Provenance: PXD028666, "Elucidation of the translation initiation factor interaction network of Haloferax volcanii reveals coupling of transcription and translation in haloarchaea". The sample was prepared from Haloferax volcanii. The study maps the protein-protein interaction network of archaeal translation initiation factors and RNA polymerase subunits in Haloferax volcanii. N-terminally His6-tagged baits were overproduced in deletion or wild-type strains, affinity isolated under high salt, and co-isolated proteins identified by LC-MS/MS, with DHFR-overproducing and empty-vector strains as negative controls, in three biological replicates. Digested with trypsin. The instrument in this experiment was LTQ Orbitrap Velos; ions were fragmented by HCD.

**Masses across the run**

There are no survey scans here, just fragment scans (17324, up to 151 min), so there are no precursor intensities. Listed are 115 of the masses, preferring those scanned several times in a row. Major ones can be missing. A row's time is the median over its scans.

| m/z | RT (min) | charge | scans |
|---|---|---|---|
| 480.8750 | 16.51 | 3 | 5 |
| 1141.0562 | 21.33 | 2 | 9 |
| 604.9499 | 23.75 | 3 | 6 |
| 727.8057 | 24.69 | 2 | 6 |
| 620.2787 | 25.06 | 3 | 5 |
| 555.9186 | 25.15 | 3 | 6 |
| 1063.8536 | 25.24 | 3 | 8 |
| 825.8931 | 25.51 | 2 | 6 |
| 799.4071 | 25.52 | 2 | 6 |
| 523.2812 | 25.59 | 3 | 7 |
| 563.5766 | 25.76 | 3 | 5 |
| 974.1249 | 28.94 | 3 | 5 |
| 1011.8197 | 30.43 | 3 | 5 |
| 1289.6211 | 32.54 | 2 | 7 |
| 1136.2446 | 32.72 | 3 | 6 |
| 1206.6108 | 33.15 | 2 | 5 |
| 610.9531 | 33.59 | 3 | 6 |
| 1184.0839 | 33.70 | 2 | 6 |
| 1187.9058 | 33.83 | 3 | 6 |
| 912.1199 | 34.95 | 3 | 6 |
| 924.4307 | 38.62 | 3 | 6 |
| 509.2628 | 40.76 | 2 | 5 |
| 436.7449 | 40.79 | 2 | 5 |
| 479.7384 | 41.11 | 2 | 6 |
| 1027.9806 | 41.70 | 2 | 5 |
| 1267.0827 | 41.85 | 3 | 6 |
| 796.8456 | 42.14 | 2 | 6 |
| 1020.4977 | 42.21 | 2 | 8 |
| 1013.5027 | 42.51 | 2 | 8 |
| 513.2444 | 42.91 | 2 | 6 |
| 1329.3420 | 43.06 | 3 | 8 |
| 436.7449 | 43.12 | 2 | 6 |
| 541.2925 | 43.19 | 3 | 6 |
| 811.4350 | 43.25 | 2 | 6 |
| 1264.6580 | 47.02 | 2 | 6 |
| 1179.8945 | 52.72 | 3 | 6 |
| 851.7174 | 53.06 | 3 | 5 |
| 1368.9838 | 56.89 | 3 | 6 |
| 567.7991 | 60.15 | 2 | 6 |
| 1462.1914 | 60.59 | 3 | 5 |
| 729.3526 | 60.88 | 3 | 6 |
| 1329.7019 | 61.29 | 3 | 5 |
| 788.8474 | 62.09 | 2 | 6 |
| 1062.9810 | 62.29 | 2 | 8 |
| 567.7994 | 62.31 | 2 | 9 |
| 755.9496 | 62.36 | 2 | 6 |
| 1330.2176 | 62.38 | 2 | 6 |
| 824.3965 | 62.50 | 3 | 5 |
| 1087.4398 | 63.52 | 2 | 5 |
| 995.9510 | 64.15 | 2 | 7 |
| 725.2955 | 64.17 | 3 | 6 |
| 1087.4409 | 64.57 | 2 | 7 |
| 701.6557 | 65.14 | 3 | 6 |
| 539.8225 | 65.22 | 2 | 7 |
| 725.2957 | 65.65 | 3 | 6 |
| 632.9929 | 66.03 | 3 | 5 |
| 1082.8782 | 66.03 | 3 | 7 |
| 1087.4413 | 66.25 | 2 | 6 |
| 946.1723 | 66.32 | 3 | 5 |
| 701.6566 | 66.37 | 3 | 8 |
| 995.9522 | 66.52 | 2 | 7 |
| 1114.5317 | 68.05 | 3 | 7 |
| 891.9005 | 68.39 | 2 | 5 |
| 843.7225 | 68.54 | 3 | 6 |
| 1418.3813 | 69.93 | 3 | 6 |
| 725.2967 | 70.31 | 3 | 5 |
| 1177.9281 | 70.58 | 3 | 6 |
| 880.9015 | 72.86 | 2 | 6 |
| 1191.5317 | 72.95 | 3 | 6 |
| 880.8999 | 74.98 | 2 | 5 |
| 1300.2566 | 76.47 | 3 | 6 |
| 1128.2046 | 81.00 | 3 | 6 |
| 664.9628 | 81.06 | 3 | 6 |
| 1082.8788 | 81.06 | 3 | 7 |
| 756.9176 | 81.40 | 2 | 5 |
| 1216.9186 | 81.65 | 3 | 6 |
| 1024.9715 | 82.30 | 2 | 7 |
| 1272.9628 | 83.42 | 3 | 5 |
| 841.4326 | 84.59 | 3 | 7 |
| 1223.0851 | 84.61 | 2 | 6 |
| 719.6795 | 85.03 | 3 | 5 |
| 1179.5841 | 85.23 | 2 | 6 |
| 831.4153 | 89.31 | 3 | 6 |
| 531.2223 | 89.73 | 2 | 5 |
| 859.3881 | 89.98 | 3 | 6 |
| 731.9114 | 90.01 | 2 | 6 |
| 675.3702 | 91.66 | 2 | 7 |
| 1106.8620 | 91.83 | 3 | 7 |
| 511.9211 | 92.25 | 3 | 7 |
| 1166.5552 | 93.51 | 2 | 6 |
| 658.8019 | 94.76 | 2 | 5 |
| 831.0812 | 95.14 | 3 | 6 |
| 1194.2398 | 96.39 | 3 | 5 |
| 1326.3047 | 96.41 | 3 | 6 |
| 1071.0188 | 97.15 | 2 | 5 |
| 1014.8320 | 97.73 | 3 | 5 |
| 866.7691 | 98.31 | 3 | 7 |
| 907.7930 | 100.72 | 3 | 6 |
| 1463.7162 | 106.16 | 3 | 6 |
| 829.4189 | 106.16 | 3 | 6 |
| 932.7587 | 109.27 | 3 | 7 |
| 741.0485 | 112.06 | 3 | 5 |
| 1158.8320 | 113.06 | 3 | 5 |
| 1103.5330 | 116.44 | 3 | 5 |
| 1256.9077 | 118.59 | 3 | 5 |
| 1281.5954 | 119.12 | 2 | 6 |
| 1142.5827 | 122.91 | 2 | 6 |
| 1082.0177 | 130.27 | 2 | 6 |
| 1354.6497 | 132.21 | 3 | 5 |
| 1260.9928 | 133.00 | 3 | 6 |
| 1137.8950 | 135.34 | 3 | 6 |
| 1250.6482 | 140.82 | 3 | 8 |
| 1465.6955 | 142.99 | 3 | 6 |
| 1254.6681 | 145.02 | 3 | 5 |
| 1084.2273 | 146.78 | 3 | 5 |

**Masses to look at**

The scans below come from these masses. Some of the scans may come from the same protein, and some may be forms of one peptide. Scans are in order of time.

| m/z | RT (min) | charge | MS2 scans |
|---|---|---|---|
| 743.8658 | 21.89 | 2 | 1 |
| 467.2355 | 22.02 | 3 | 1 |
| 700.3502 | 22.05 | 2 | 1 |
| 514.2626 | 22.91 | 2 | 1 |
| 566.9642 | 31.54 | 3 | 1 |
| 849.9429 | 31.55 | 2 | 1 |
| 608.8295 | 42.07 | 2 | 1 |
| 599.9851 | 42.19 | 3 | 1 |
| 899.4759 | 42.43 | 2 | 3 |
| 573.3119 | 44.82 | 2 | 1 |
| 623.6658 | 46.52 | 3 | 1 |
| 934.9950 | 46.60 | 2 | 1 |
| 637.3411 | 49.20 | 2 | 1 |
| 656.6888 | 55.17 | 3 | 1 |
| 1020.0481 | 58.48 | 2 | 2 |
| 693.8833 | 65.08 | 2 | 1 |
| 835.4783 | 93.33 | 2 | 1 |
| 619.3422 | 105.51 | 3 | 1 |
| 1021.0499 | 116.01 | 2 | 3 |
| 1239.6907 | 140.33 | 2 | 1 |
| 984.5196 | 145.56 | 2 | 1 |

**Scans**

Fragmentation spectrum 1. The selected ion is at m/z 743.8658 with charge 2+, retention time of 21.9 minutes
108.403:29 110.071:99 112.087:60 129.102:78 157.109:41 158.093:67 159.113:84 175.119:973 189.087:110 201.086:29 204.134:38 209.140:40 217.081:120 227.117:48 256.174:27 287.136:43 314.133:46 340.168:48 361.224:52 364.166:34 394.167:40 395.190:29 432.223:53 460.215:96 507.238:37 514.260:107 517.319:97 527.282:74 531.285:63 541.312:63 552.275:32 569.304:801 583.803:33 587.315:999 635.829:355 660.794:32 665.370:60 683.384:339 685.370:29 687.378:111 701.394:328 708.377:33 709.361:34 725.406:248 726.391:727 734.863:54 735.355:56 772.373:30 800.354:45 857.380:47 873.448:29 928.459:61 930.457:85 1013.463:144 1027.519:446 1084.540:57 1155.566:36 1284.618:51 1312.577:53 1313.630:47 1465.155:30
Peak labels: 175.119 is y(1), 531.285 is y(5), 687.378 is y(7), 873.448 is y(9), 930.457 is y(10), 1027.519 is y(11), 514.260 is y(11)++, 635.829 is y(13)++, 217.081 is b(2), 460.215 is b(4), 800.354 is b(8), 857.380 is b(9), 1013.463 is b(11), 507.238 is b(11)++, 157.109 is y(1)-H2O, 158.093 is y(1)-NH3, 287.136 is y(2)-NH3, 583.803 is y(12)-NH3++, 189.087 is a(2), 432.223 is a(4), 734.863 is precursor-H2O++, 735.355 is precursor-NH3++, 112.087 is immonium R-NH3
Interpretation: SESRPGGEGVGVAER (prob. 0.99)
Source protein: NUDIX domain-containing protein (JK351_12485, A0A8T5C3S2)

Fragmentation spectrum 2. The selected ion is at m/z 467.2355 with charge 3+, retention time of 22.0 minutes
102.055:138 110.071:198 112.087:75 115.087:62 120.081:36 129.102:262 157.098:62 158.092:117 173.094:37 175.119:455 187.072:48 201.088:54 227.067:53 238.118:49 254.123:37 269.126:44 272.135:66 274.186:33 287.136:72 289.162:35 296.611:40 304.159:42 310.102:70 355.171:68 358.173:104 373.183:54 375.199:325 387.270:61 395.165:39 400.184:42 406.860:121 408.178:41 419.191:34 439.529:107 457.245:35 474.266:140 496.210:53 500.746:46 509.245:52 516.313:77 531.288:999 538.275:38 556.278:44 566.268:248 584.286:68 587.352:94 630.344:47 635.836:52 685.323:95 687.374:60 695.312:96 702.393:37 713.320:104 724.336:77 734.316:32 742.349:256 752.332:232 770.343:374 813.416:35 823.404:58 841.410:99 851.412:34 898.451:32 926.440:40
Against scan 1, the neutral mass is about 87.03 Da lighter. Recurring here: scan 1's y(1), y(5), y(7) and y(13)++. Moved by the same mass: that scan's b(4) to 373.183 (b(3) here), b(8) to 713.320 (b(7) here), b(9) to 770.343 (b(8) here), b(11) to 926.440 (b(10) here).
Peak labels: 175.119 is y(1), 304.159 is y(2), 375.199 is y(3), 474.266 is y(4), 531.288 is y(5), 687.374 is y(7), 635.836 is y(13)++, 373.183 is b(3), 584.286 is b(6), 713.320 is b(7), 770.343 is b(8), 926.440 is b(10), 158.092 is y(1)-NH3, 287.136 is y(2)-NH3, 358.173 is y(3)-NH3, 457.245 is y(4)-NH3, 355.171 is b(3)-H2O, 509.245 is b(5)-H2O, 566.268 is b(6)-H2O, 695.312 is b(7)-H2O, 752.332 is b(8)-H2O, 851.412 is b(9)-H2O, 102.055 is a(1), 685.323 is a(7), 742.349 is a(8), 129.102 is GV-CO internal, 157.098 is GV internal, 173.094 is AE-CO internal, 187.072 is GE internal, 201.088 is AE internal, 112.087 is immonium R-NH3
Interpretation: ESRPGGEGVGVAER (prob. 0.99)
Source protein: NUDIX domain-containing protein (JK351_12485, A0A8T5C3S2)

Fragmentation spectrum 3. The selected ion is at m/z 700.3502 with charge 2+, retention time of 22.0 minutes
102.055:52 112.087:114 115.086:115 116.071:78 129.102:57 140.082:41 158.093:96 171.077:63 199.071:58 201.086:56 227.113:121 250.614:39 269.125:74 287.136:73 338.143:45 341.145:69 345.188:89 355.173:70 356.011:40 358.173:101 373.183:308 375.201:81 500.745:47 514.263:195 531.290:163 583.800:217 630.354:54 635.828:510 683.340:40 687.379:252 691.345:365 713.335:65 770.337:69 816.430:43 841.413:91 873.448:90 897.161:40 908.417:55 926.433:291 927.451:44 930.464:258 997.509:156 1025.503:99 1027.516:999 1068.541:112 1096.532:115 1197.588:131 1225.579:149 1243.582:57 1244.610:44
Same neutral mass as scan 2, at another charge and at about the same time. Shared peaks include that scan's b(3), b(8), b(10), y(3), y(5), y(7) and y(13)++.
Peak labels: 375.201 is y(3), 531.290 is y(5), 630.354 is y(6), 687.379 is y(7), 816.430 is y(8), 873.448 is y(9), 930.464 is y(10), 1027.516 is y(11), 514.263 is y(11)++, 635.828 is y(13)++, 373.183 is b(3), 770.337 is b(8), 926.433 is b(10), 1025.503 is b(11), 1096.532 is b(12), 1225.579 is b(13), 158.093 is y(1)-NH3, 287.136 is y(2)-NH3, 358.173 is y(3)-NH3, 583.800 is y(12)-NH3++, 199.071 is b(2)-H2O, 355.173 is b(3)-H2O, 908.417 is b(10)-H2O, 102.055 is a(1), 345.188 is a(3), 997.509 is a(11), 1068.541 is a(12), 1197.588 is a(13), 691.345 is precursor-H2O++, 201.086 is AE internal, 341.145 is PGGE internal, 112.087 is immonium R-NH3
Interpretation: ESRPGGEGVGVAER (prob. 0.99)
Source protein: NUDIX domain-containing protein (JK351_12485, A0A8T5C3S2)

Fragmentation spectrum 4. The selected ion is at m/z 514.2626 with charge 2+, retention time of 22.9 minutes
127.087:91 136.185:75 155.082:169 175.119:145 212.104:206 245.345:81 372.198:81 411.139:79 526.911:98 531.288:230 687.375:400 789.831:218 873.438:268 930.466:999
Relative to scan 2, the neutral mass is about 372.17 Da lighter. Recurring here: scan 2's y(1), y(5) and y(7).
Peak labels: 175.119 is y(1), 531.288 is y(5), 687.375 is y(7), 873.438 is y(9), 930.466 is y(10), 155.082 is b(2), 212.104 is b(3), 127.087 is a(2)
Interpretation: PGGEGVGVAER (prob. 0.99)
Source protein: NUDIX domain-containing protein (JK351_12485, A0A8T5C3S2)

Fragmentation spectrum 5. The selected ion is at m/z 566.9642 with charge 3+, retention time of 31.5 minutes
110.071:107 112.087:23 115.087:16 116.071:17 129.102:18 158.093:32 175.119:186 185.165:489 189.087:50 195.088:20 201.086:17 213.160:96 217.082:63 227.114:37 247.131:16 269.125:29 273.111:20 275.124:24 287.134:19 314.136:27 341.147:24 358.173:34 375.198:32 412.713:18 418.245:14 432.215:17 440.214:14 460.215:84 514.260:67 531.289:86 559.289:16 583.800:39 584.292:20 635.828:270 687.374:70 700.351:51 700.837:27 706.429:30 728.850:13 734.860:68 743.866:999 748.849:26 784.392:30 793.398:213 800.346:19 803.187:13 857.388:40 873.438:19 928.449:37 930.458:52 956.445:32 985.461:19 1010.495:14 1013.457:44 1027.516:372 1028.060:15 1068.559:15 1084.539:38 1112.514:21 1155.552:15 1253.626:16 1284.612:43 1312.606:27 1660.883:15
Compared with scan 1, this peptide measures about 212.15 Da heavier. Shared peaks include scan 1's y(1), y(5), y(7), y(9), y(10), y(11), y(11)++ and y(13)++.
Peak labels: 175.119 is y(1), 375.198 is y(3), 531.289 is y(5), 687.374 is y(7), 873.438 is y(9), 930.458 is y(10), 1027.516 is y(11), 514.260 is y(11)++, 635.828 is y(13)++, 700.351 is y(14)++, 743.866 is y(15)++, 793.398 is y(16)++, 213.160 is b(2), 158.093 is y(1)-NH3, 287.134 is y(2)-NH3, 358.173 is y(3)-NH3, 1010.495 is y(11)-NH3, 583.800 is y(12)-NH3++, 1253.626 is y(13)-NH3, 734.860 is y(15)-H2O++, 784.392 is y(16)-H2O++, 185.165 is a(2), 189.087 is SE-CO internal, 201.086 is AE internal, 217.082 is SE internal, 341.147 is PGGE internal, 460.215 is SESR internal, 112.087 is immonium R-NH3
Interpretation: LVSESRPGGEGVGVAER (prob. 0.99)
Source protein: NUDIX domain-containing protein (JK351_12485, A0A8T5C3S2)

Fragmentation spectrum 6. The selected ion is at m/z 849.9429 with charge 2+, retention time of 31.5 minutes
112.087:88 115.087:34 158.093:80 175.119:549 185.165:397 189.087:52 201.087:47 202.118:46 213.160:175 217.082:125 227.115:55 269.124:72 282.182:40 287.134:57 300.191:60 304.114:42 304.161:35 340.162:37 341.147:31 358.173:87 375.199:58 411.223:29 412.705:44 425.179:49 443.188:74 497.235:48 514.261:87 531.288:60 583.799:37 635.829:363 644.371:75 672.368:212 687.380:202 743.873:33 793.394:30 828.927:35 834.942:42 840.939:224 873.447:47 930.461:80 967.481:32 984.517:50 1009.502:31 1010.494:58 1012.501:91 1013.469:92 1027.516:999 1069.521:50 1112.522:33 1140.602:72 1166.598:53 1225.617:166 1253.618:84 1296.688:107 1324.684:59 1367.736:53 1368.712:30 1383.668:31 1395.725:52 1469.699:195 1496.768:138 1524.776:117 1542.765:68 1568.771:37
Same neutral mass as scan 5, at another charge and at about the same time. Shared peaks include that scan's y(7), y(9), y(10), y(11), y(11)++, y(13)++, y(15)++ and y(16)++.
Peak labels: 175.119 is y(1), 304.161 is y(2), 375.199 is y(3), 531.288 is y(5), 687.380 is y(7), 873.447 is y(9), 930.461 is y(10), 1027.516 is y(11), 514.261 is y(11)++, 635.829 is y(13)++, 743.873 is y(15)++, 793.394 is y(16)++, 213.160 is b(2), 300.191 is b(3), 672.368 is b(6), 1012.501 is b(10), 1069.521 is b(11), 1225.617 is b(13), 1324.684 is b(14), 1395.725 is b(15), 1524.776 is b(16), 158.093 is y(1)-NH3, 287.134 is y(2)-NH3, 358.173 is y(3)-NH3, 1009.502 is y(11)-H2O, 1010.494 is y(11)-NH3, 1166.598 is y(12)-NH3, 583.799 is y(12)-NH3++, 1253.618 is y(13)-NH3, 1469.699 is y(15)-NH3, 1568.771 is y(16)-NH3, 282.182 is b(3)-H2O, 411.223 is b(4)-H2O, 185.165 is a(2), 644.371 is a(6), 984.517 is a(10), 1296.688 is a(14), 1367.736 is a(15), 1496.768 is a(16), 840.939 is precursor-H2O++, 189.087 is SE-CO internal, 201.087 is AE internal, 217.082 is SE internal, 304.114 is SES internal, 341.147 is PGGE internal, 497.235 is PGGEGV internal, 112.087 is immonium R-NH3
Interpretation: LVSESRPGGEGVGVAER (prob. 0.99)
Source protein: NUDIX domain-containing protein (JK351_12485, A0A8T5C3S2)

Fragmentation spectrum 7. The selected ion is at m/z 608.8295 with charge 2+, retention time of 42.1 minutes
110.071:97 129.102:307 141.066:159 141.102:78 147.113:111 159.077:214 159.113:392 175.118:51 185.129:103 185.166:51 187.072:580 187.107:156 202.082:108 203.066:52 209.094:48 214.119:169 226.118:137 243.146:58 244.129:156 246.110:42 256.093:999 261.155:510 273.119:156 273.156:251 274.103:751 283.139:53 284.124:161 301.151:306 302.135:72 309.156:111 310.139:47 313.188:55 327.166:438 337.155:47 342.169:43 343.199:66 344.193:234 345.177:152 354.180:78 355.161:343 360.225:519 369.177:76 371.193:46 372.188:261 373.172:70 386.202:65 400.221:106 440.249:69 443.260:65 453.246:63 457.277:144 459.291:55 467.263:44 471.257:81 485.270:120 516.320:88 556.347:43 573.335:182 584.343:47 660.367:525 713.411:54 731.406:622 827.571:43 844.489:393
Peak labels: 147.113 is y(1), 261.155 is y(2), 360.225 is y(3), 459.291 is y(4), 573.335 is y(6), 660.367 is y(7), 731.406 is y(8), 844.489 is y(9), 187.072 is b(2), 274.103 is b(3), 373.172 is b(4), 129.102 is y(1)-H2O, 243.146 is y(2)-H2O, 244.129 is y(2)-NH3, 343.199 is y(3)-NH3, 256.093 is b(3)-H2O, 355.161 is b(4)-H2O, 159.077 is a(2), 246.110 is a(3), 345.177 is a(4), 159.113 is SV-CO internal, 185.129 is LA internal, 187.107 is SV internal, 202.082 is SGG internal, 203.066 is DS internal, 214.119 is VN internal, 273.119 is ASGG internal, 284.124 is DSV-H2O internal, 301.151 is SGGV internal, 302.135 is DSV internal, 313.188 is VVN internal
Interpretation: ADSVLASGGVVNK (prob. 0.99)
Source protein: NUDIX domain-containing protein (JK351_12485, A0A8T5C3S2)

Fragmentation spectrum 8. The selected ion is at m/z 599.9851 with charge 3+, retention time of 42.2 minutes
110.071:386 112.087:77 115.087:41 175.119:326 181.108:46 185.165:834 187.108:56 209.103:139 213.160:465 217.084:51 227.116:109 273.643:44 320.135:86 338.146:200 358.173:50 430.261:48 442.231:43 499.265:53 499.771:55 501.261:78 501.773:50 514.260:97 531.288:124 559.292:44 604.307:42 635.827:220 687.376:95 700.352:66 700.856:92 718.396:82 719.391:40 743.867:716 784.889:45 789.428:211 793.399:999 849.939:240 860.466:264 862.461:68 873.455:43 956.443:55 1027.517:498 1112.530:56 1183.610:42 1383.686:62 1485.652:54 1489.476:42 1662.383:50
Relative to scan 6, this peptide measures about 99.06 Da heavier. The peaks in common include that scan's y(5), y(7), y(9), y(11), y(11)++, y(13)++, y(15)++ and y(16)++.
Peak labels: 175.119 is y(1), 531.288 is y(5), 687.376 is y(7), 873.455 is y(9), 1027.517 is y(11), 514.260 is y(11)++, 1183.610 is y(12), 635.827 is y(13)++, 700.352 is y(14)++, 743.867 is y(15)++, 793.399 is y(16)++, 849.939 is y(17)++, 213.160 is b(2), 358.173 is y(3)-NH3, 784.889 is y(16)-NH3++, 185.165 is a(2), 187.108 is VS internal, 217.084 is SE internal, 112.087 is immonium R-NH3, 700.856 is y(14)++ isotope
Interpretation: VLVSESRPGGEGVGVAER (prob. 0.99)
Source protein: NUDIX domain-containing protein (JK351_12485, A0A8T5C3S2)

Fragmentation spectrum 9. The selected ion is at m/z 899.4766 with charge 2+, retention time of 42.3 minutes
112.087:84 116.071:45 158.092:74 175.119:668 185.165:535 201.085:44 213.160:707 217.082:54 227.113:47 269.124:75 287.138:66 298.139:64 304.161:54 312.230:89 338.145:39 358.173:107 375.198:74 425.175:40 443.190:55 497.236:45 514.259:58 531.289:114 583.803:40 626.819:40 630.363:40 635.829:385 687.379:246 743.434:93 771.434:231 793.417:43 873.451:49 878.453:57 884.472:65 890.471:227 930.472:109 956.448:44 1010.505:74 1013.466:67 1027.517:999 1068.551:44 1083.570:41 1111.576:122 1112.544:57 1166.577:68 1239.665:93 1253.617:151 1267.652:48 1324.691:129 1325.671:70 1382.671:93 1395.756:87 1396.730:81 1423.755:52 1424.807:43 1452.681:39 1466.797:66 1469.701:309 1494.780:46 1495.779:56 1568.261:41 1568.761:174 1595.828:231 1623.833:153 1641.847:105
The same neutral mass as scan 8, in a different charge state and at about the same time. Recurring here: scan 8's b(2), y(1), y(5), y(7), y(9), y(11), y(11)++ and y(13)++.
Peak labels: 175.119 is y(1), 304.161 is y(2), 375.198 is y(3), 531.289 is y(5), 630.363 is y(6), 687.379 is y(7), 873.451 is y(9), 930.472 is y(10), 1027.517 is y(11), 514.259 is y(11)++, 635.829 is y(13)++, 213.160 is b(2), 312.230 is b(3), 771.434 is b(7), 1111.576 is b(11), 1267.652 is b(13), 1324.691 is b(14), 1423.755 is b(15), 1494.780 is b(16), 1623.833 is b(17), 158.092 is y(1)-NH3, 287.138 is y(2)-NH3, 358.173 is y(3)-NH3, 1166.577 is y(12)-NH3, 583.803 is y(12)-NH3++, 1253.617 is y(13)-NH3, 626.819 is y(13)-H2O++, 1382.671 is y(14)-NH3, 1469.701 is y(15)-NH3, 1568.761 is y(16)-NH3, 185.165 is a(2), 1239.665 is a(13), 1395.756 is a(15), 1466.797 is a(16), 890.471 is precursor-H2O++, 201.085 is AE internal, 217.082 is SE internal, 497.236 is PGGEGV internal, 112.087 is immonium R-NH3, 1495.779 is b(16) isotope
Interpretation: VLVSESRPGGEGVGVAER (prob. 0.99)
Source protein: NUDIX domain-containing protein (JK351_12485, A0A8T5C3S2)

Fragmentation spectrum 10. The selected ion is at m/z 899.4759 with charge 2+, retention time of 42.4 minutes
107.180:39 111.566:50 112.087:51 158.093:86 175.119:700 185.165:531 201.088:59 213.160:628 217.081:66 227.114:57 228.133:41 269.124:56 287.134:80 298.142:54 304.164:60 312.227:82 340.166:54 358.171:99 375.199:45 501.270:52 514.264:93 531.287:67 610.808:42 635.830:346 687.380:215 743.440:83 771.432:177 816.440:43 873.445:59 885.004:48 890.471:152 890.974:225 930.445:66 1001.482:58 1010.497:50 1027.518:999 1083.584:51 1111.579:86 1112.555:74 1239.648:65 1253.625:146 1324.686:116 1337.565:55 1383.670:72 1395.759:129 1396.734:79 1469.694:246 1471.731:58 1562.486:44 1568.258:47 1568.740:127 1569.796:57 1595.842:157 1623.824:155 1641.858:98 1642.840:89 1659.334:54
Same precursor as scan 9 and at about the same time. Shared peaks include that scan's y(2), y(3), y(5), y(7), y(9), y(11), y(11)++ and y(13)++.
Peak labels: 175.119 is y(1), 304.164 is y(2), 375.199 is y(3), 531.287 is y(5), 687.380 is y(7), 873.445 is y(9), 1027.518 is y(11), 514.264 is y(11)++, 635.830 is y(13)++, 213.160 is b(2), 312.227 is b(3), 771.432 is b(7), 1111.579 is b(11), 1324.686 is b(14), 1623.824 is b(17), 158.093 is y(1)-NH3, 287.134 is y(2)-NH3, 358.171 is y(3)-NH3, 1010.497 is y(11)-NH3, 1253.625 is y(13)-NH3, 1469.694 is y(15)-NH3, 1568.740 is y(16)-NH3, 185.165 is a(2), 743.440 is a(7), 1083.584 is a(11), 1595.842 is a(17), 890.471 is precursor-H2O++, 890.974 is precursor-NH3++, 201.088 is AE internal, 217.081 is SE internal, 228.133 is GVA internal, 112.087 is immonium R-NH3
Interpretation: VLVSESRPGGEGVGVAER (prob. 0.99)
Source protein: NUDIX domain-containing protein (JK351_12485, A0A8T5C3S2)

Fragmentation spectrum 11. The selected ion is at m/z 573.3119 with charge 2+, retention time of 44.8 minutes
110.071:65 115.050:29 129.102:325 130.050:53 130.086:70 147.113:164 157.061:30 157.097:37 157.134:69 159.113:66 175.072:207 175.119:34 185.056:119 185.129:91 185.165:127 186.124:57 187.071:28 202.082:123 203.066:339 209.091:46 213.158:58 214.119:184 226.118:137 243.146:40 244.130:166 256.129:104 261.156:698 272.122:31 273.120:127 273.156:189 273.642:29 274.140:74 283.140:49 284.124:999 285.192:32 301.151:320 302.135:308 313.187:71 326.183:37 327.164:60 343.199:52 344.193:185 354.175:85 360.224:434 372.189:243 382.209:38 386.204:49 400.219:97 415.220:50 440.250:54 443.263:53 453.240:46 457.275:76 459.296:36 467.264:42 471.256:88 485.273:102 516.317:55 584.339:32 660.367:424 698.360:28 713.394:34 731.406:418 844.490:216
Relative to scan 7, the neutral mass is about 71.04 Da lighter. Shared peaks include scan 7's y(1), y(2), y(3), y(4), y(7), y(8) and y(9). Shifted by that mass: that scan's b(3) to 203.066 (b(2) here), b(4) to 302.135 (b(3) here).
Peak labels: 147.113 is y(1), 261.156 is y(2), 360.224 is y(3), 459.296 is y(4), 516.317 is y(5), 660.367 is y(7), 731.406 is y(8), 844.490 is y(9), 203.066 is b(2), 302.135 is b(3), 415.220 is b(4), 129.102 is y(1)-H2O, 130.086 is y(1)-NH3, 243.146 is y(2)-H2O, 244.130 is y(2)-NH3, 343.199 is y(3)-NH3, 713.394 is y(8)-H2O, 185.056 is b(2)-H2O, 284.124 is b(3)-H2O, 175.072 is a(2), 274.140 is a(3), 115.050 is GG internal, 157.097 is GV internal, 157.134 is LA-CO internal, 185.129 is LA internal, 185.165 is VL-CO internal, 186.124 is VN-CO internal, 202.082 is SGG internal, 213.158 is VL internal, 214.119 is VN internal, 273.120 is ASGG internal, 301.151 is SGGV internal, 313.187 is VVN internal
Interpretation: DSVLASGGVVNK (prob. 0.99)
Source protein: NUDIX domain-containing protein (JK351_12485, A0A8T5C3S2)

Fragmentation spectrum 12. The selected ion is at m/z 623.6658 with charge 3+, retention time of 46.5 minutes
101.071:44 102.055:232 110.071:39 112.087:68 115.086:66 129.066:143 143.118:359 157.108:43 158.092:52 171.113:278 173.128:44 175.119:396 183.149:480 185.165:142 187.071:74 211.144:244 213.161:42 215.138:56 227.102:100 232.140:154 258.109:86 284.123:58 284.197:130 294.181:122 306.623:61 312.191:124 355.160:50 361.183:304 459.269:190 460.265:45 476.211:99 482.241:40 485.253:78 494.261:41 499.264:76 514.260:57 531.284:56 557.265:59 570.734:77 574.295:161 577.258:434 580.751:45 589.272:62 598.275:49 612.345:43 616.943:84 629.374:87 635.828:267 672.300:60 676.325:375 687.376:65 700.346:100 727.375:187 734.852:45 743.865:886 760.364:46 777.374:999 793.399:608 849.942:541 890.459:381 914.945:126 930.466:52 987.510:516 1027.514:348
Relative to scan 9, this peptide measures about 71.04 Da heavier. Recurring here: that scan's y(1), y(5), y(7), y(10), y(11), y(11)++ and y(13)++. Shifted by that mass: that scan's b(2) to 284.197 (b(3) here).
Peak labels: 175.119 is y(1), 531.284 is y(5), 687.376 is y(7), 930.466 is y(10), 1027.514 is y(11), 514.260 is y(11)++, 635.828 is y(13)++, 700.346 is y(14)++, 743.865 is y(15)++, 793.399 is y(16)++, 849.942 is y(17)++, 171.113 is b(2), 284.197 is b(3), 157.108 is y(1)-H2O, 158.092 is y(1)-NH3, 612.345 is y(6)-H2O, 143.118 is a(2), 185.165 is VL-CO internal, 187.071 is GE internal, 213.161 is VL internal, 102.055 is immonium E, 112.087 is immonium R-NH3
Interpretation: AVLVSESRPGGEGVGVAER (prob. 0.99)
Source protein: NUDIX domain-containing protein (JK351_12485, A0A8T5C3S2)

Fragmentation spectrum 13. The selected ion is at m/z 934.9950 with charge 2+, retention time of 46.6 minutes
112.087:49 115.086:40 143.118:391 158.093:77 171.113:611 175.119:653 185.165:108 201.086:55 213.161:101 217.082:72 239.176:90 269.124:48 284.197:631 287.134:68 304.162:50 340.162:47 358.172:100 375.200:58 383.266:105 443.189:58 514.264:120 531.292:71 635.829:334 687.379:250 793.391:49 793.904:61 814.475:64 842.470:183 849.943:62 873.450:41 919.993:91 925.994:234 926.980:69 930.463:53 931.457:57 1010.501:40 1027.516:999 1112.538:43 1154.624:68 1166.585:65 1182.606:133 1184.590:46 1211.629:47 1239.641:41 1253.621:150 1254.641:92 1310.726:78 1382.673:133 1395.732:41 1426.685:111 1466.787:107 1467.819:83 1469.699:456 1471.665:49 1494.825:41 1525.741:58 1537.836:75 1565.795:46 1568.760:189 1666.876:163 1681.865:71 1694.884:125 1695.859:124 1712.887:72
Same neutral mass as scan 12, at another charge and at about the same time. Shared peaks include scan 12's y(5), y(7), y(10), y(11), y(11)++, y(13)++, y(16)++ and y(17)++.
Peak labels: 175.119 is y(1), 304.162 is y(2), 375.200 is y(3), 531.292 is y(5), 687.379 is y(7), 873.450 is y(9), 930.463 is y(10), 1027.516 is y(11), 514.264 is y(11)++, 635.829 is y(13)++, 793.391 is y(16)++, 849.943 is y(17)++, 171.113 is b(2), 284.197 is b(3), 383.266 is b(4), 842.470 is b(8), 1182.606 is b(12), 1239.641 is b(13), 1395.732 is b(15), 1694.884 is b(18), 158.093 is y(1)-NH3, 287.134 is y(2)-NH3, 358.172 is y(3)-NH3, 1010.501 is y(11)-NH3, 1166.585 is y(12)-NH3, 1253.621 is y(13)-NH3, 1382.673 is y(14)-NH3, 1469.699 is y(15)-NH3, 1568.760 is y(16)-NH3, 1681.865 is y(17)-NH3, 143.118 is a(2), 814.475 is a(8), 1154.624 is a(12), 1666.876 is a(18), 925.994 is precursor-H2O++, 185.165 is VL-CO internal, 201.086 is AE internal, 213.161 is VL internal, 217.082 is SE internal, 112.087 is immonium R-NH3
Interpretation: AVLVSESRPGGEGVGVAER (prob. 0.99)
Source protein: NUDIX domain-containing protein (JK351_12485, A0A8T5C3S2)

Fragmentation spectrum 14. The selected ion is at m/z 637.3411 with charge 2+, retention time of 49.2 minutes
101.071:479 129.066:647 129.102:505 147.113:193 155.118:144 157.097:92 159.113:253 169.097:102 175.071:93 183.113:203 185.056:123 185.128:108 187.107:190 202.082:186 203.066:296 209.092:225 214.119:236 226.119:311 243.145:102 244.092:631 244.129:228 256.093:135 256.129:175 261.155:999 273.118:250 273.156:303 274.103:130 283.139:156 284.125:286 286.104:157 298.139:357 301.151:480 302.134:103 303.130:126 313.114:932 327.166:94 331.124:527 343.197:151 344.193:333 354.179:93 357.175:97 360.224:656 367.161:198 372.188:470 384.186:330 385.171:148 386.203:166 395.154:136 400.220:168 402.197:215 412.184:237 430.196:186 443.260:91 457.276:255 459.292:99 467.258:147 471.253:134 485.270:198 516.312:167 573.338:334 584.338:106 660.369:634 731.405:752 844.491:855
Against scan 7, this peptide measures about 57.02 Da heavier. Shared peaks include that scan's y(1), y(2), y(3), y(4), y(6), y(7), y(8) and y(9). Moved by the same mass: that scan's b(2) to 244.092 (b(3) here), b(3) to 331.124 (b(4) here), b(4) to 430.196 (b(5) here).
Peak labels: 147.113 is y(1), 261.155 is y(2), 360.224 is y(3), 459.292 is y(4), 516.312 is y(5), 573.338 is y(6), 660.369 is y(7), 731.405 is y(8), 844.491 is y(9), 129.066 is b(2), 244.092 is b(3), 331.124 is b(4), 430.196 is b(5), 129.102 is y(1)-H2O, 243.145 is y(2)-H2O, 244.129 is y(2)-NH3, 343.197 is y(3)-NH3, 313.114 is b(4)-H2O, 412.184 is b(5)-H2O, 101.071 is a(2), 303.130 is a(4), 402.197 is a(5), 157.097 is GV internal, 159.113 is SV-CO internal, 169.097 is SV-H2O internal, 175.071 is DS-CO internal, 185.056 is DS-H2O internal, 185.128 is LA internal, 187.107 is SV internal, 202.082 is SGG internal, 203.066 is DS internal, 214.119 is VN internal, 256.093 is ADS-H2O internal, 273.118 is ASGG internal, 274.103 is ADS internal, 284.125 is DSV-H2O internal, 301.151 is SGGV internal, 302.134 is DSV internal
Interpretation: GADSVLASGGVVNK (prob. 0.99)
Source protein: NUDIX domain-containing protein (JK351_12485, A0A8T5C3S2)

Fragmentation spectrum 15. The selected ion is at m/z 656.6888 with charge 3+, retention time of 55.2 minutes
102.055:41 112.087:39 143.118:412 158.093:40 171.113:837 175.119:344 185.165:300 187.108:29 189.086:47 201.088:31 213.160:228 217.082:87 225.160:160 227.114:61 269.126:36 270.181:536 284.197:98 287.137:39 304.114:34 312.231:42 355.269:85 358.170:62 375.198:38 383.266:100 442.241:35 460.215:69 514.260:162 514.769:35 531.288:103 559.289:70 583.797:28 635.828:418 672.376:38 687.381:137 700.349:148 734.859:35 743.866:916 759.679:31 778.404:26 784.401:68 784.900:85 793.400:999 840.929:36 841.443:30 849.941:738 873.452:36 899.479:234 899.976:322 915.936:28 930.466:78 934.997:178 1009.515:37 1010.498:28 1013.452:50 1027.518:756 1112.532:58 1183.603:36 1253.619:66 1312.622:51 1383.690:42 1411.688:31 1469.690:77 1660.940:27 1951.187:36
Compared with scan 12, this peptide measures about 99.07 Da heavier. Recurring here: scan 12's y(10), y(11), y(11)++, y(13)++, y(14)++, y(15)++, y(16)++ and y(17)++. Moved by the same mass: that scan's b(2) to 270.181 (b(3) here), b(3) to 383.266 (b(4) here).
Peak labels: 175.119 is y(1), 375.198 is y(3), 531.288 is y(5), 687.381 is y(7), 930.466 is y(10), 1027.518 is y(11), 514.260 is y(11)++, 635.828 is y(13)++, 700.349 is y(14)++, 743.866 is y(15)++, 793.400 is y(16)++, 849.941 is y(17)++, 899.479 is y(18)++, 934.997 is y(19)++, 171.113 is b(2), 270.181 is b(3), 383.266 is b(4), 158.093 is y(1)-NH3, 287.137 is y(2)-NH3, 358.170 is y(3)-NH3, 1009.515 is y(11)-H2O, 1010.498 is y(11)-NH3, 583.797 is y(12)-NH3++, 1253.619 is y(13)-NH3, 1469.690 is y(15)-NH3, 734.859 is y(15)-H2O++, 784.401 is y(16)-H2O++, 840.929 is y(17)-H2O++, 143.118 is a(2), 355.269 is a(4), 185.165 is VL-CO internal, 187.108 is VS internal, 189.086 is SE-CO internal, 201.088 is AE internal, 213.160 is VL internal, 217.082 is SE internal, 284.197 is AVL internal, 304.114 is SES internal, 460.215 is SESR internal, 102.055 is immonium E, 112.087 is immonium R-NH3, 784.900 is y(16)-H2O++ isotope, 899.976 is y(18)++ isotope
Interpretation: VAVLVSESRPGGEGVGVAER (prob. 0.99)
Source protein: NUDIX domain-containing protein (JK351_12485, A0A8T5C3S2)

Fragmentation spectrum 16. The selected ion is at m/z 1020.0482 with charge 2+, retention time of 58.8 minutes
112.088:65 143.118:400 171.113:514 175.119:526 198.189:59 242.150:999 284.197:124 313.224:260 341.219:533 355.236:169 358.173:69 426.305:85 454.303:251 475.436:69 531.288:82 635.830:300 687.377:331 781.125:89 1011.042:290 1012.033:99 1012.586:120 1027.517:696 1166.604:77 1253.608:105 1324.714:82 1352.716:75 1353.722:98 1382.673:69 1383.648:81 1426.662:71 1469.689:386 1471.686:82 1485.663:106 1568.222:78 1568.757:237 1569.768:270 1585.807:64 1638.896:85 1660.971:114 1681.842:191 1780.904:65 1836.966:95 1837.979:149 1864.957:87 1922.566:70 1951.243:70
Relative to scan 15, the neutral mass is about 71.04 Da heavier. Recurring here: scan 15's y(1), y(5), y(7), y(11) and y(13)++. Moved by the same mass: scan 15's b(2) to 242.150 (b(3) here), b(3) to 341.219 (b(4) here), b(4) to 454.303 (b(5) here).
Peak labels: 175.119 is y(1), 531.288 is y(5), 687.377 is y(7), 1027.517 is y(11), 635.830 is y(13)++, 1585.807 is y(16), 171.113 is b(2), 242.150 is b(3), 341.219 is b(4), 454.303 is b(5), 1012.586 is b(10), 1352.716 is b(14), 358.173 is y(3)-NH3, 1166.604 is y(12)-NH3, 1382.673 is y(14)-NH3, 1469.689 is y(15)-NH3, 1568.757 is y(16)-NH3, 1681.842 is y(17)-NH3, 1780.904 is y(18)-NH3, 143.118 is a(2), 313.224 is a(4), 426.305 is a(5), 1011.042 is precursor-H2O++, 284.197 is AVL internal, 112.088 is immonium R-NH3, 1353.722 is b(14) isotope, 1569.768 is y(16)-NH3 isotope
Interpretation: AVAVLVSESRPGGEGVGVAER (prob. 0.90)
Source protein: NUDIX domain-containing protein (JK351_12485, A0A8T5C3S2)

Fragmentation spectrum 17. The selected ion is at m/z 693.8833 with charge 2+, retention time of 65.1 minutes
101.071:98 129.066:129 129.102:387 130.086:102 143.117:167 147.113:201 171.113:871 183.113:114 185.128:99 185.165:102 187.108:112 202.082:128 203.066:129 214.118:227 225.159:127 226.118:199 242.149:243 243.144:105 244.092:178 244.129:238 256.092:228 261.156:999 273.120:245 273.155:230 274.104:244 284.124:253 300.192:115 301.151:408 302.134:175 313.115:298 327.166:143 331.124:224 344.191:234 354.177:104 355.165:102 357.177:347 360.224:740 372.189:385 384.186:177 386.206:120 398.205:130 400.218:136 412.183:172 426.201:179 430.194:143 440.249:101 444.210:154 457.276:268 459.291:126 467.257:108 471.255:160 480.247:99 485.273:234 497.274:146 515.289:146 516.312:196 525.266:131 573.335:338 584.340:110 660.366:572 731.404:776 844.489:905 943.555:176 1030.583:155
Against scan 14, the neutral mass is about 113.08 Da heavier. Recurring here: scan 14's y(2), y(3), y(4), y(5), y(6), y(7), y(8) and y(9). Moved by the same mass: that scan's b(2) to 242.149 (b(3) here), b(3) to 357.177 (b(4) here), b(4) to 444.210 (b(5) here).
Peak labels: 147.113 is y(1), 261.156 is y(2), 360.224 is y(3), 459.291 is y(4), 516.312 is y(5), 573.335 is y(6), 660.366 is y(7), 731.404 is y(8), 844.489 is y(9), 943.555 is y(10), 1030.583 is y(11), 171.113 is b(2), 242.149 is b(3), 357.177 is b(4), 444.210 is b(5), 129.102 is y(1)-H2O, 130.086 is y(1)-NH3, 243.144 is y(2)-H2O, 244.129 is y(2)-NH3, 426.201 is b(5)-H2O, 525.266 is b(6)-H2O, 143.117 is a(2), 101.071 is GA-CO internal, 129.066 is GA internal, 185.128 is LA internal, 187.108 is SV internal, 202.082 is SGG internal, 203.066 is DS internal, 214.118 is VN internal, 244.092 is GAD internal, 256.092 is ADS-H2O internal, 273.120 is ASGG internal, 274.104 is ADS internal, 284.124 is DSV-H2O internal, 300.192 is SVL internal, 301.151 is SGGV internal, 302.134 is DSV internal, 331.124 is GADS internal
Interpretation: LGADSVLASGGVVNK (prob. 0.99)
Source protein: NUDIX domain-containing protein (JK351_12485, A0A8T5C3S2)

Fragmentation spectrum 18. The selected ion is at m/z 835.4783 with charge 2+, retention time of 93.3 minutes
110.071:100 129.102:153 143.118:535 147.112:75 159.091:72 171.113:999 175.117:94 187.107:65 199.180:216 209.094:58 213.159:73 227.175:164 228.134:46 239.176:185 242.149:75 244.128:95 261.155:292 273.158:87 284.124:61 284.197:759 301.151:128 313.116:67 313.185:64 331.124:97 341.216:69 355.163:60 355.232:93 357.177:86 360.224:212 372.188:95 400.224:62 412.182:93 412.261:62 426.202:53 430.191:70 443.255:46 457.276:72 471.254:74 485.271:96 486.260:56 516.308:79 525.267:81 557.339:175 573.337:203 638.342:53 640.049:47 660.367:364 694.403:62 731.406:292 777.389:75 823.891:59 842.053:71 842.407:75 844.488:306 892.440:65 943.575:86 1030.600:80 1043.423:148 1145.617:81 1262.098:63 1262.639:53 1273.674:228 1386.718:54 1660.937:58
Against scan 17, this peptide measures about 283.19 Da heavier. Shared peaks include that scan's y(1), y(2), y(3), y(6), y(7), y(8) and y(9).
Peak labels: 147.112 is y(1), 261.155 is y(2), 360.224 is y(3), 573.337 is y(6), 660.367 is y(7), 731.406 is y(8), 844.488 is y(9), 1145.617 is y(12), 1273.674 is y(14), 171.113 is b(2), 284.197 is b(3), 129.102 is y(1)-H2O, 244.128 is y(2)-NH3, 143.118 is a(2), 187.107 is SV internal, 199.180 is LL-CO internal, 213.159 is VL internal, 227.175 is LL internal, 242.149 is LGA internal, 301.151 is SGGV internal, 313.185 is VVN internal, 331.124 is GADS internal, 355.232 is LLGA internal, 357.177 is LGAD internal
Interpretation: AVLLGADSVLASGGVVNK (prob. 0.99)
Source protein: NUDIX domain-containing protein (JK351_12485, A0A8T5C3S2)

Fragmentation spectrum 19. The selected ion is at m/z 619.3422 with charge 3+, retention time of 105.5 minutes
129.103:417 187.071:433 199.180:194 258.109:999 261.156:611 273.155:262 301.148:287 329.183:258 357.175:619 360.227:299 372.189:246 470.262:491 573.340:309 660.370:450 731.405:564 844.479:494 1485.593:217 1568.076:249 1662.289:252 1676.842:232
Relative to scan 18, this peptide measures about 186.06 Da heavier. Shared peaks include that scan's y(2), y(3), y(6), y(7) and y(8). Shifted by that mass: scan 18's b(2) to 357.175 (b(4) here), b(3) to 470.262 (b(5) here).
Peak labels: 261.156 is y(2), 360.227 is y(3), 573.340 is y(6), 660.370 is y(7), 731.405 is y(8), 187.071 is b(2), 258.109 is b(3), 357.175 is b(4), 470.262 is b(5), 129.103 is y(1)-H2O, 329.183 is a(4), 301.148 is SGGV internal
Interpretation: ADAVLLGADSVLASGGVVNK (prob. 0.99)
Source protein: NUDIX domain-containing protein (JK351_12485, A0A8T5C3S2)

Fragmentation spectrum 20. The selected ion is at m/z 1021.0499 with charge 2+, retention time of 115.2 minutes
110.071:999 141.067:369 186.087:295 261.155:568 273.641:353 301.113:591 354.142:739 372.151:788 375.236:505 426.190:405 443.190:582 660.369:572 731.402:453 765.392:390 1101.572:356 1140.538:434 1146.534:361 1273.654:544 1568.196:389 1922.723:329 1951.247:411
Compared with scan 19, this peptide measures about 185.08 Da heavier. Recurring here: scan 19's y(2), y(7) and y(8). Shifted by that mass: scan 19's b(2) to 372.151 (b(5) here), b(3) to 443.190 (b(6) here).
Peak labels: 261.155 is y(2), 660.369 is y(7), 731.402 is y(8), 186.087 is b(3), 372.151 is b(5), 443.190 is b(6), 354.142 is b(5)-H2O, 301.113 is GGAD internal
Interpretation: AGGADAVLLGADSVLASGGVVNK (prob. 0.90)
Source protein: NUDIX domain-containing protein (JK351_12485, A0A8T5C3S2)

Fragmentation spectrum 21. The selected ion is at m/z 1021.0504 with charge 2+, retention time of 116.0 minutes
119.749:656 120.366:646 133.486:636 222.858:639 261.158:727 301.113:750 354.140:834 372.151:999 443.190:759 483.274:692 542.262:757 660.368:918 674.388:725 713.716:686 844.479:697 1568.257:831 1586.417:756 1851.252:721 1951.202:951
The same precursor as scan 20. Recurring here: that scan's b(5), b(6), y(2) and y(7).
Peak labels: 261.158 is y(2), 660.368 is y(7), 844.479 is y(9), 372.151 is b(5), 443.190 is b(6), 542.262 is b(7), 354.140 is b(5)-H2O, 301.113 is GGAD internal
Interpretation: AGGADAVLLGADSVLASGGVVNK (prob. 0.90)
Source protein: NUDIX domain-containing protein (JK351_12485, A0A8T5C3S2)

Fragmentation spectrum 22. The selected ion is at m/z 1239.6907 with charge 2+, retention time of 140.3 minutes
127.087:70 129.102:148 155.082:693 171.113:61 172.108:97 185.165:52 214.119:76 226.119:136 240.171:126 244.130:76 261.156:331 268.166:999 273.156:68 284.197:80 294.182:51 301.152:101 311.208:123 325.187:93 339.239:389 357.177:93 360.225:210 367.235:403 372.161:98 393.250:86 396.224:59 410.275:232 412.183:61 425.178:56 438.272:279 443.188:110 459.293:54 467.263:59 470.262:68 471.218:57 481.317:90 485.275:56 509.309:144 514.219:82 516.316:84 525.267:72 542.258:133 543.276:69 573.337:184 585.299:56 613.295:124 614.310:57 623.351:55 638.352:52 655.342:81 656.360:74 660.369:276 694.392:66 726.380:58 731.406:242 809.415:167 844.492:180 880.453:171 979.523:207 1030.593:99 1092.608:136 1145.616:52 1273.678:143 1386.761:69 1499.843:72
Compared with scan 21, the neutral mass is about 437.28 Da heavier. Shared peaks include that scan's y(2), y(7) and y(9). Moved by the same mass: that scan's b(5) to 809.415 (b(10) here), b(6) to 880.453 (b(11) here), b(7) to 979.523 (b(12) here).
Peak labels: 261.156 is y(2), 360.225 is y(3), 459.293 is y(4), 516.316 is y(5), 573.337 is y(6), 660.369 is y(7), 731.406 is y(8), 844.492 is y(9), 1030.593 is y(11), 1145.616 is y(12), 1273.678 is y(14), 1386.761 is y(15), 1499.843 is y(16), 155.082 is b(2), 268.166 is b(3), 367.235 is b(4), 438.272 is b(5), 509.309 is b(6), 623.351 is b(8), 694.392 is b(9), 809.415 is b(10), 880.453 is b(11), 979.523 is b(12), 1092.608 is b(13), 129.102 is y(1)-H2O, 244.130 is y(2)-NH3, 127.087 is a(2), 240.171 is a(3), 339.239 is a(4), 410.275 is a(5), 481.317 is a(6), 171.113 is GL internal, 214.119 is VN internal, 284.197 is LVA internal, 301.152 is SGGV internal, 357.177 is ADAV internal
Interpretation: PGLVAAGGADAVLLGADSVLASGGVVNK (prob. 0.90)
Source protein: NUDIX domain-containing protein (JK351_12485, A0A8T5C3S2)

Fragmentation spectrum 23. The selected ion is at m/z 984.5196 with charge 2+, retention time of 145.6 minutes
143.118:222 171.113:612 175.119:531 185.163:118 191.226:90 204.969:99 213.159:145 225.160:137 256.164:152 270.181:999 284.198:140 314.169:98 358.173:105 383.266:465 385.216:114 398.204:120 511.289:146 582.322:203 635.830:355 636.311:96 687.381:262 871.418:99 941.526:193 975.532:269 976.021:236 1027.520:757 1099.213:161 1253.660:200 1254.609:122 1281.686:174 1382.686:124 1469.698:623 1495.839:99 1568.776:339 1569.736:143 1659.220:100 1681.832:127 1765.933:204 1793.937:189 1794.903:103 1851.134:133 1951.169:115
The same neutral mass as scan 15, at another charge, but 90 min later. The peaks in common include scan 15's b(2), b(3), b(4), y(1), y(7), y(11) and y(13)++.
Peak labels: 175.119 is y(1), 687.381 is y(7), 1027.520 is y(11), 635.830 is y(13)++, 171.113 is b(2), 270.181 is b(3), 383.266 is b(4), 1281.686 is b(13), 1793.937 is b(19), 358.173 is y(3)-NH3, 1382.686 is y(14)-NH3, 1469.698 is y(15)-NH3, 1568.776 is y(16)-NH3, 1681.832 is y(17)-NH3, 511.289 is b(10)-NH3++, 143.118 is a(2), 975.532 is precursor-H2O++, 976.021 is precursor-NH3++, 185.163 is VL-CO internal, 213.159 is VL internal, 256.164 is VGV internal, 284.198 is AVL internal
Interpretation: VAVLVSESRPGGEGVGVAER (prob. 0.90)
Source protein: NUDIX domain-containing protein (JK351_12485, A0A8T5C3S2)

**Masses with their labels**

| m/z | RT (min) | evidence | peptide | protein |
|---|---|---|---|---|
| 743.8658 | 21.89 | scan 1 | SESRPGGEGVGVAER | NUDIX domain-containing protein (A0A8T5C3S2) |
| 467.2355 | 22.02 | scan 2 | ESRPGGEGVGVAER | NUDIX domain-containing protein (A0A8T5C3S2) |
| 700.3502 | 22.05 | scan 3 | ESRPGGEGVGVAER | NUDIX domain-containing protein (A0A8T5C3S2) |
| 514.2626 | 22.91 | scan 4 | PGGEGVGVAER | NUDIX domain-containing protein (A0A8T5C3S2) |
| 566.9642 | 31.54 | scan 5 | LVSESRPGGEGVGVAER | NUDIX domain-containing protein (A0A8T5C3S2) |
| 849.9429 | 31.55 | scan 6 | LVSESRPGGEGVGVAER | NUDIX domain-containing protein (A0A8T5C3S2) |
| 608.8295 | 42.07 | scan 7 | ADSVLASGGVVNK | NUDIX domain-containing protein (A0A8T5C3S2) |
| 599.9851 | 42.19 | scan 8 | VLVSESRPGGEGVGVAER | NUDIX domain-containing protein (A0A8T5C3S2) |
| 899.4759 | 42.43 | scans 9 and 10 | VLVSESRPGGEGVGVAER | NUDIX domain-containing protein (A0A8T5C3S2) |
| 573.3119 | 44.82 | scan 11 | DSVLASGGVVNK | NUDIX domain-containing protein (A0A8T5C3S2) |
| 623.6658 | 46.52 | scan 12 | AVLVSESRPGGEGVGVAER | NUDIX domain-containing protein (A0A8T5C3S2) |
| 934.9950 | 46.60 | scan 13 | AVLVSESRPGGEGVGVAER | NUDIX domain-containing protein (A0A8T5C3S2) |
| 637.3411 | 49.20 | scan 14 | GADSVLASGGVVNK | NUDIX domain-containing protein (A0A8T5C3S2) |
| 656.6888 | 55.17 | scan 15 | VAVLVSESRPGGEGVGVAER | NUDIX domain-containing protein (A0A8T5C3S2) |
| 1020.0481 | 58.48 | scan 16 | AVAVLVSESRPGGEGVGVAER | NUDIX domain-containing protein (A0A8T5C3S2) |
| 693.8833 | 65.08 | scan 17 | LGADSVLASGGVVNK | NUDIX domain-containing protein (A0A8T5C3S2) |
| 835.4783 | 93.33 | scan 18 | AVLLGADSVLASGGVVNK | NUDIX domain-containing protein (A0A8T5C3S2) |
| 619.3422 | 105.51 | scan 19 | ADAVLLGADSVLASGGVVNK | NUDIX domain-containing protein (A0A8T5C3S2) |
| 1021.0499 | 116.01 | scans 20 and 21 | AGGADAVLLGADSVLASGGVVNK | NUDIX domain-containing protein (A0A8T5C3S2) |
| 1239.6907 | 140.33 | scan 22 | PGLVAAGGADAVLLGADSVLASGGVVNK | NUDIX domain-containing protein (A0A8T5C3S2) |
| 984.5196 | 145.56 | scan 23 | VAVLVSESRPGGEGVGVAER | NUDIX domain-containing protein (A0A8T5C3S2) |

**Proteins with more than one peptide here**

- Scans 1, 2, 3, 4, 5, 6, 7, 8, 9, 10, 11, 12, 13, 14, 15, 16, 17, 18, 19, 20, 21, 22 and 23: 16 peptides of NUDIX domain-containing protein (JK351_12485, A0A8T5C3S2). These scans cover residues 257-277 and 294-321 of its 413 residues.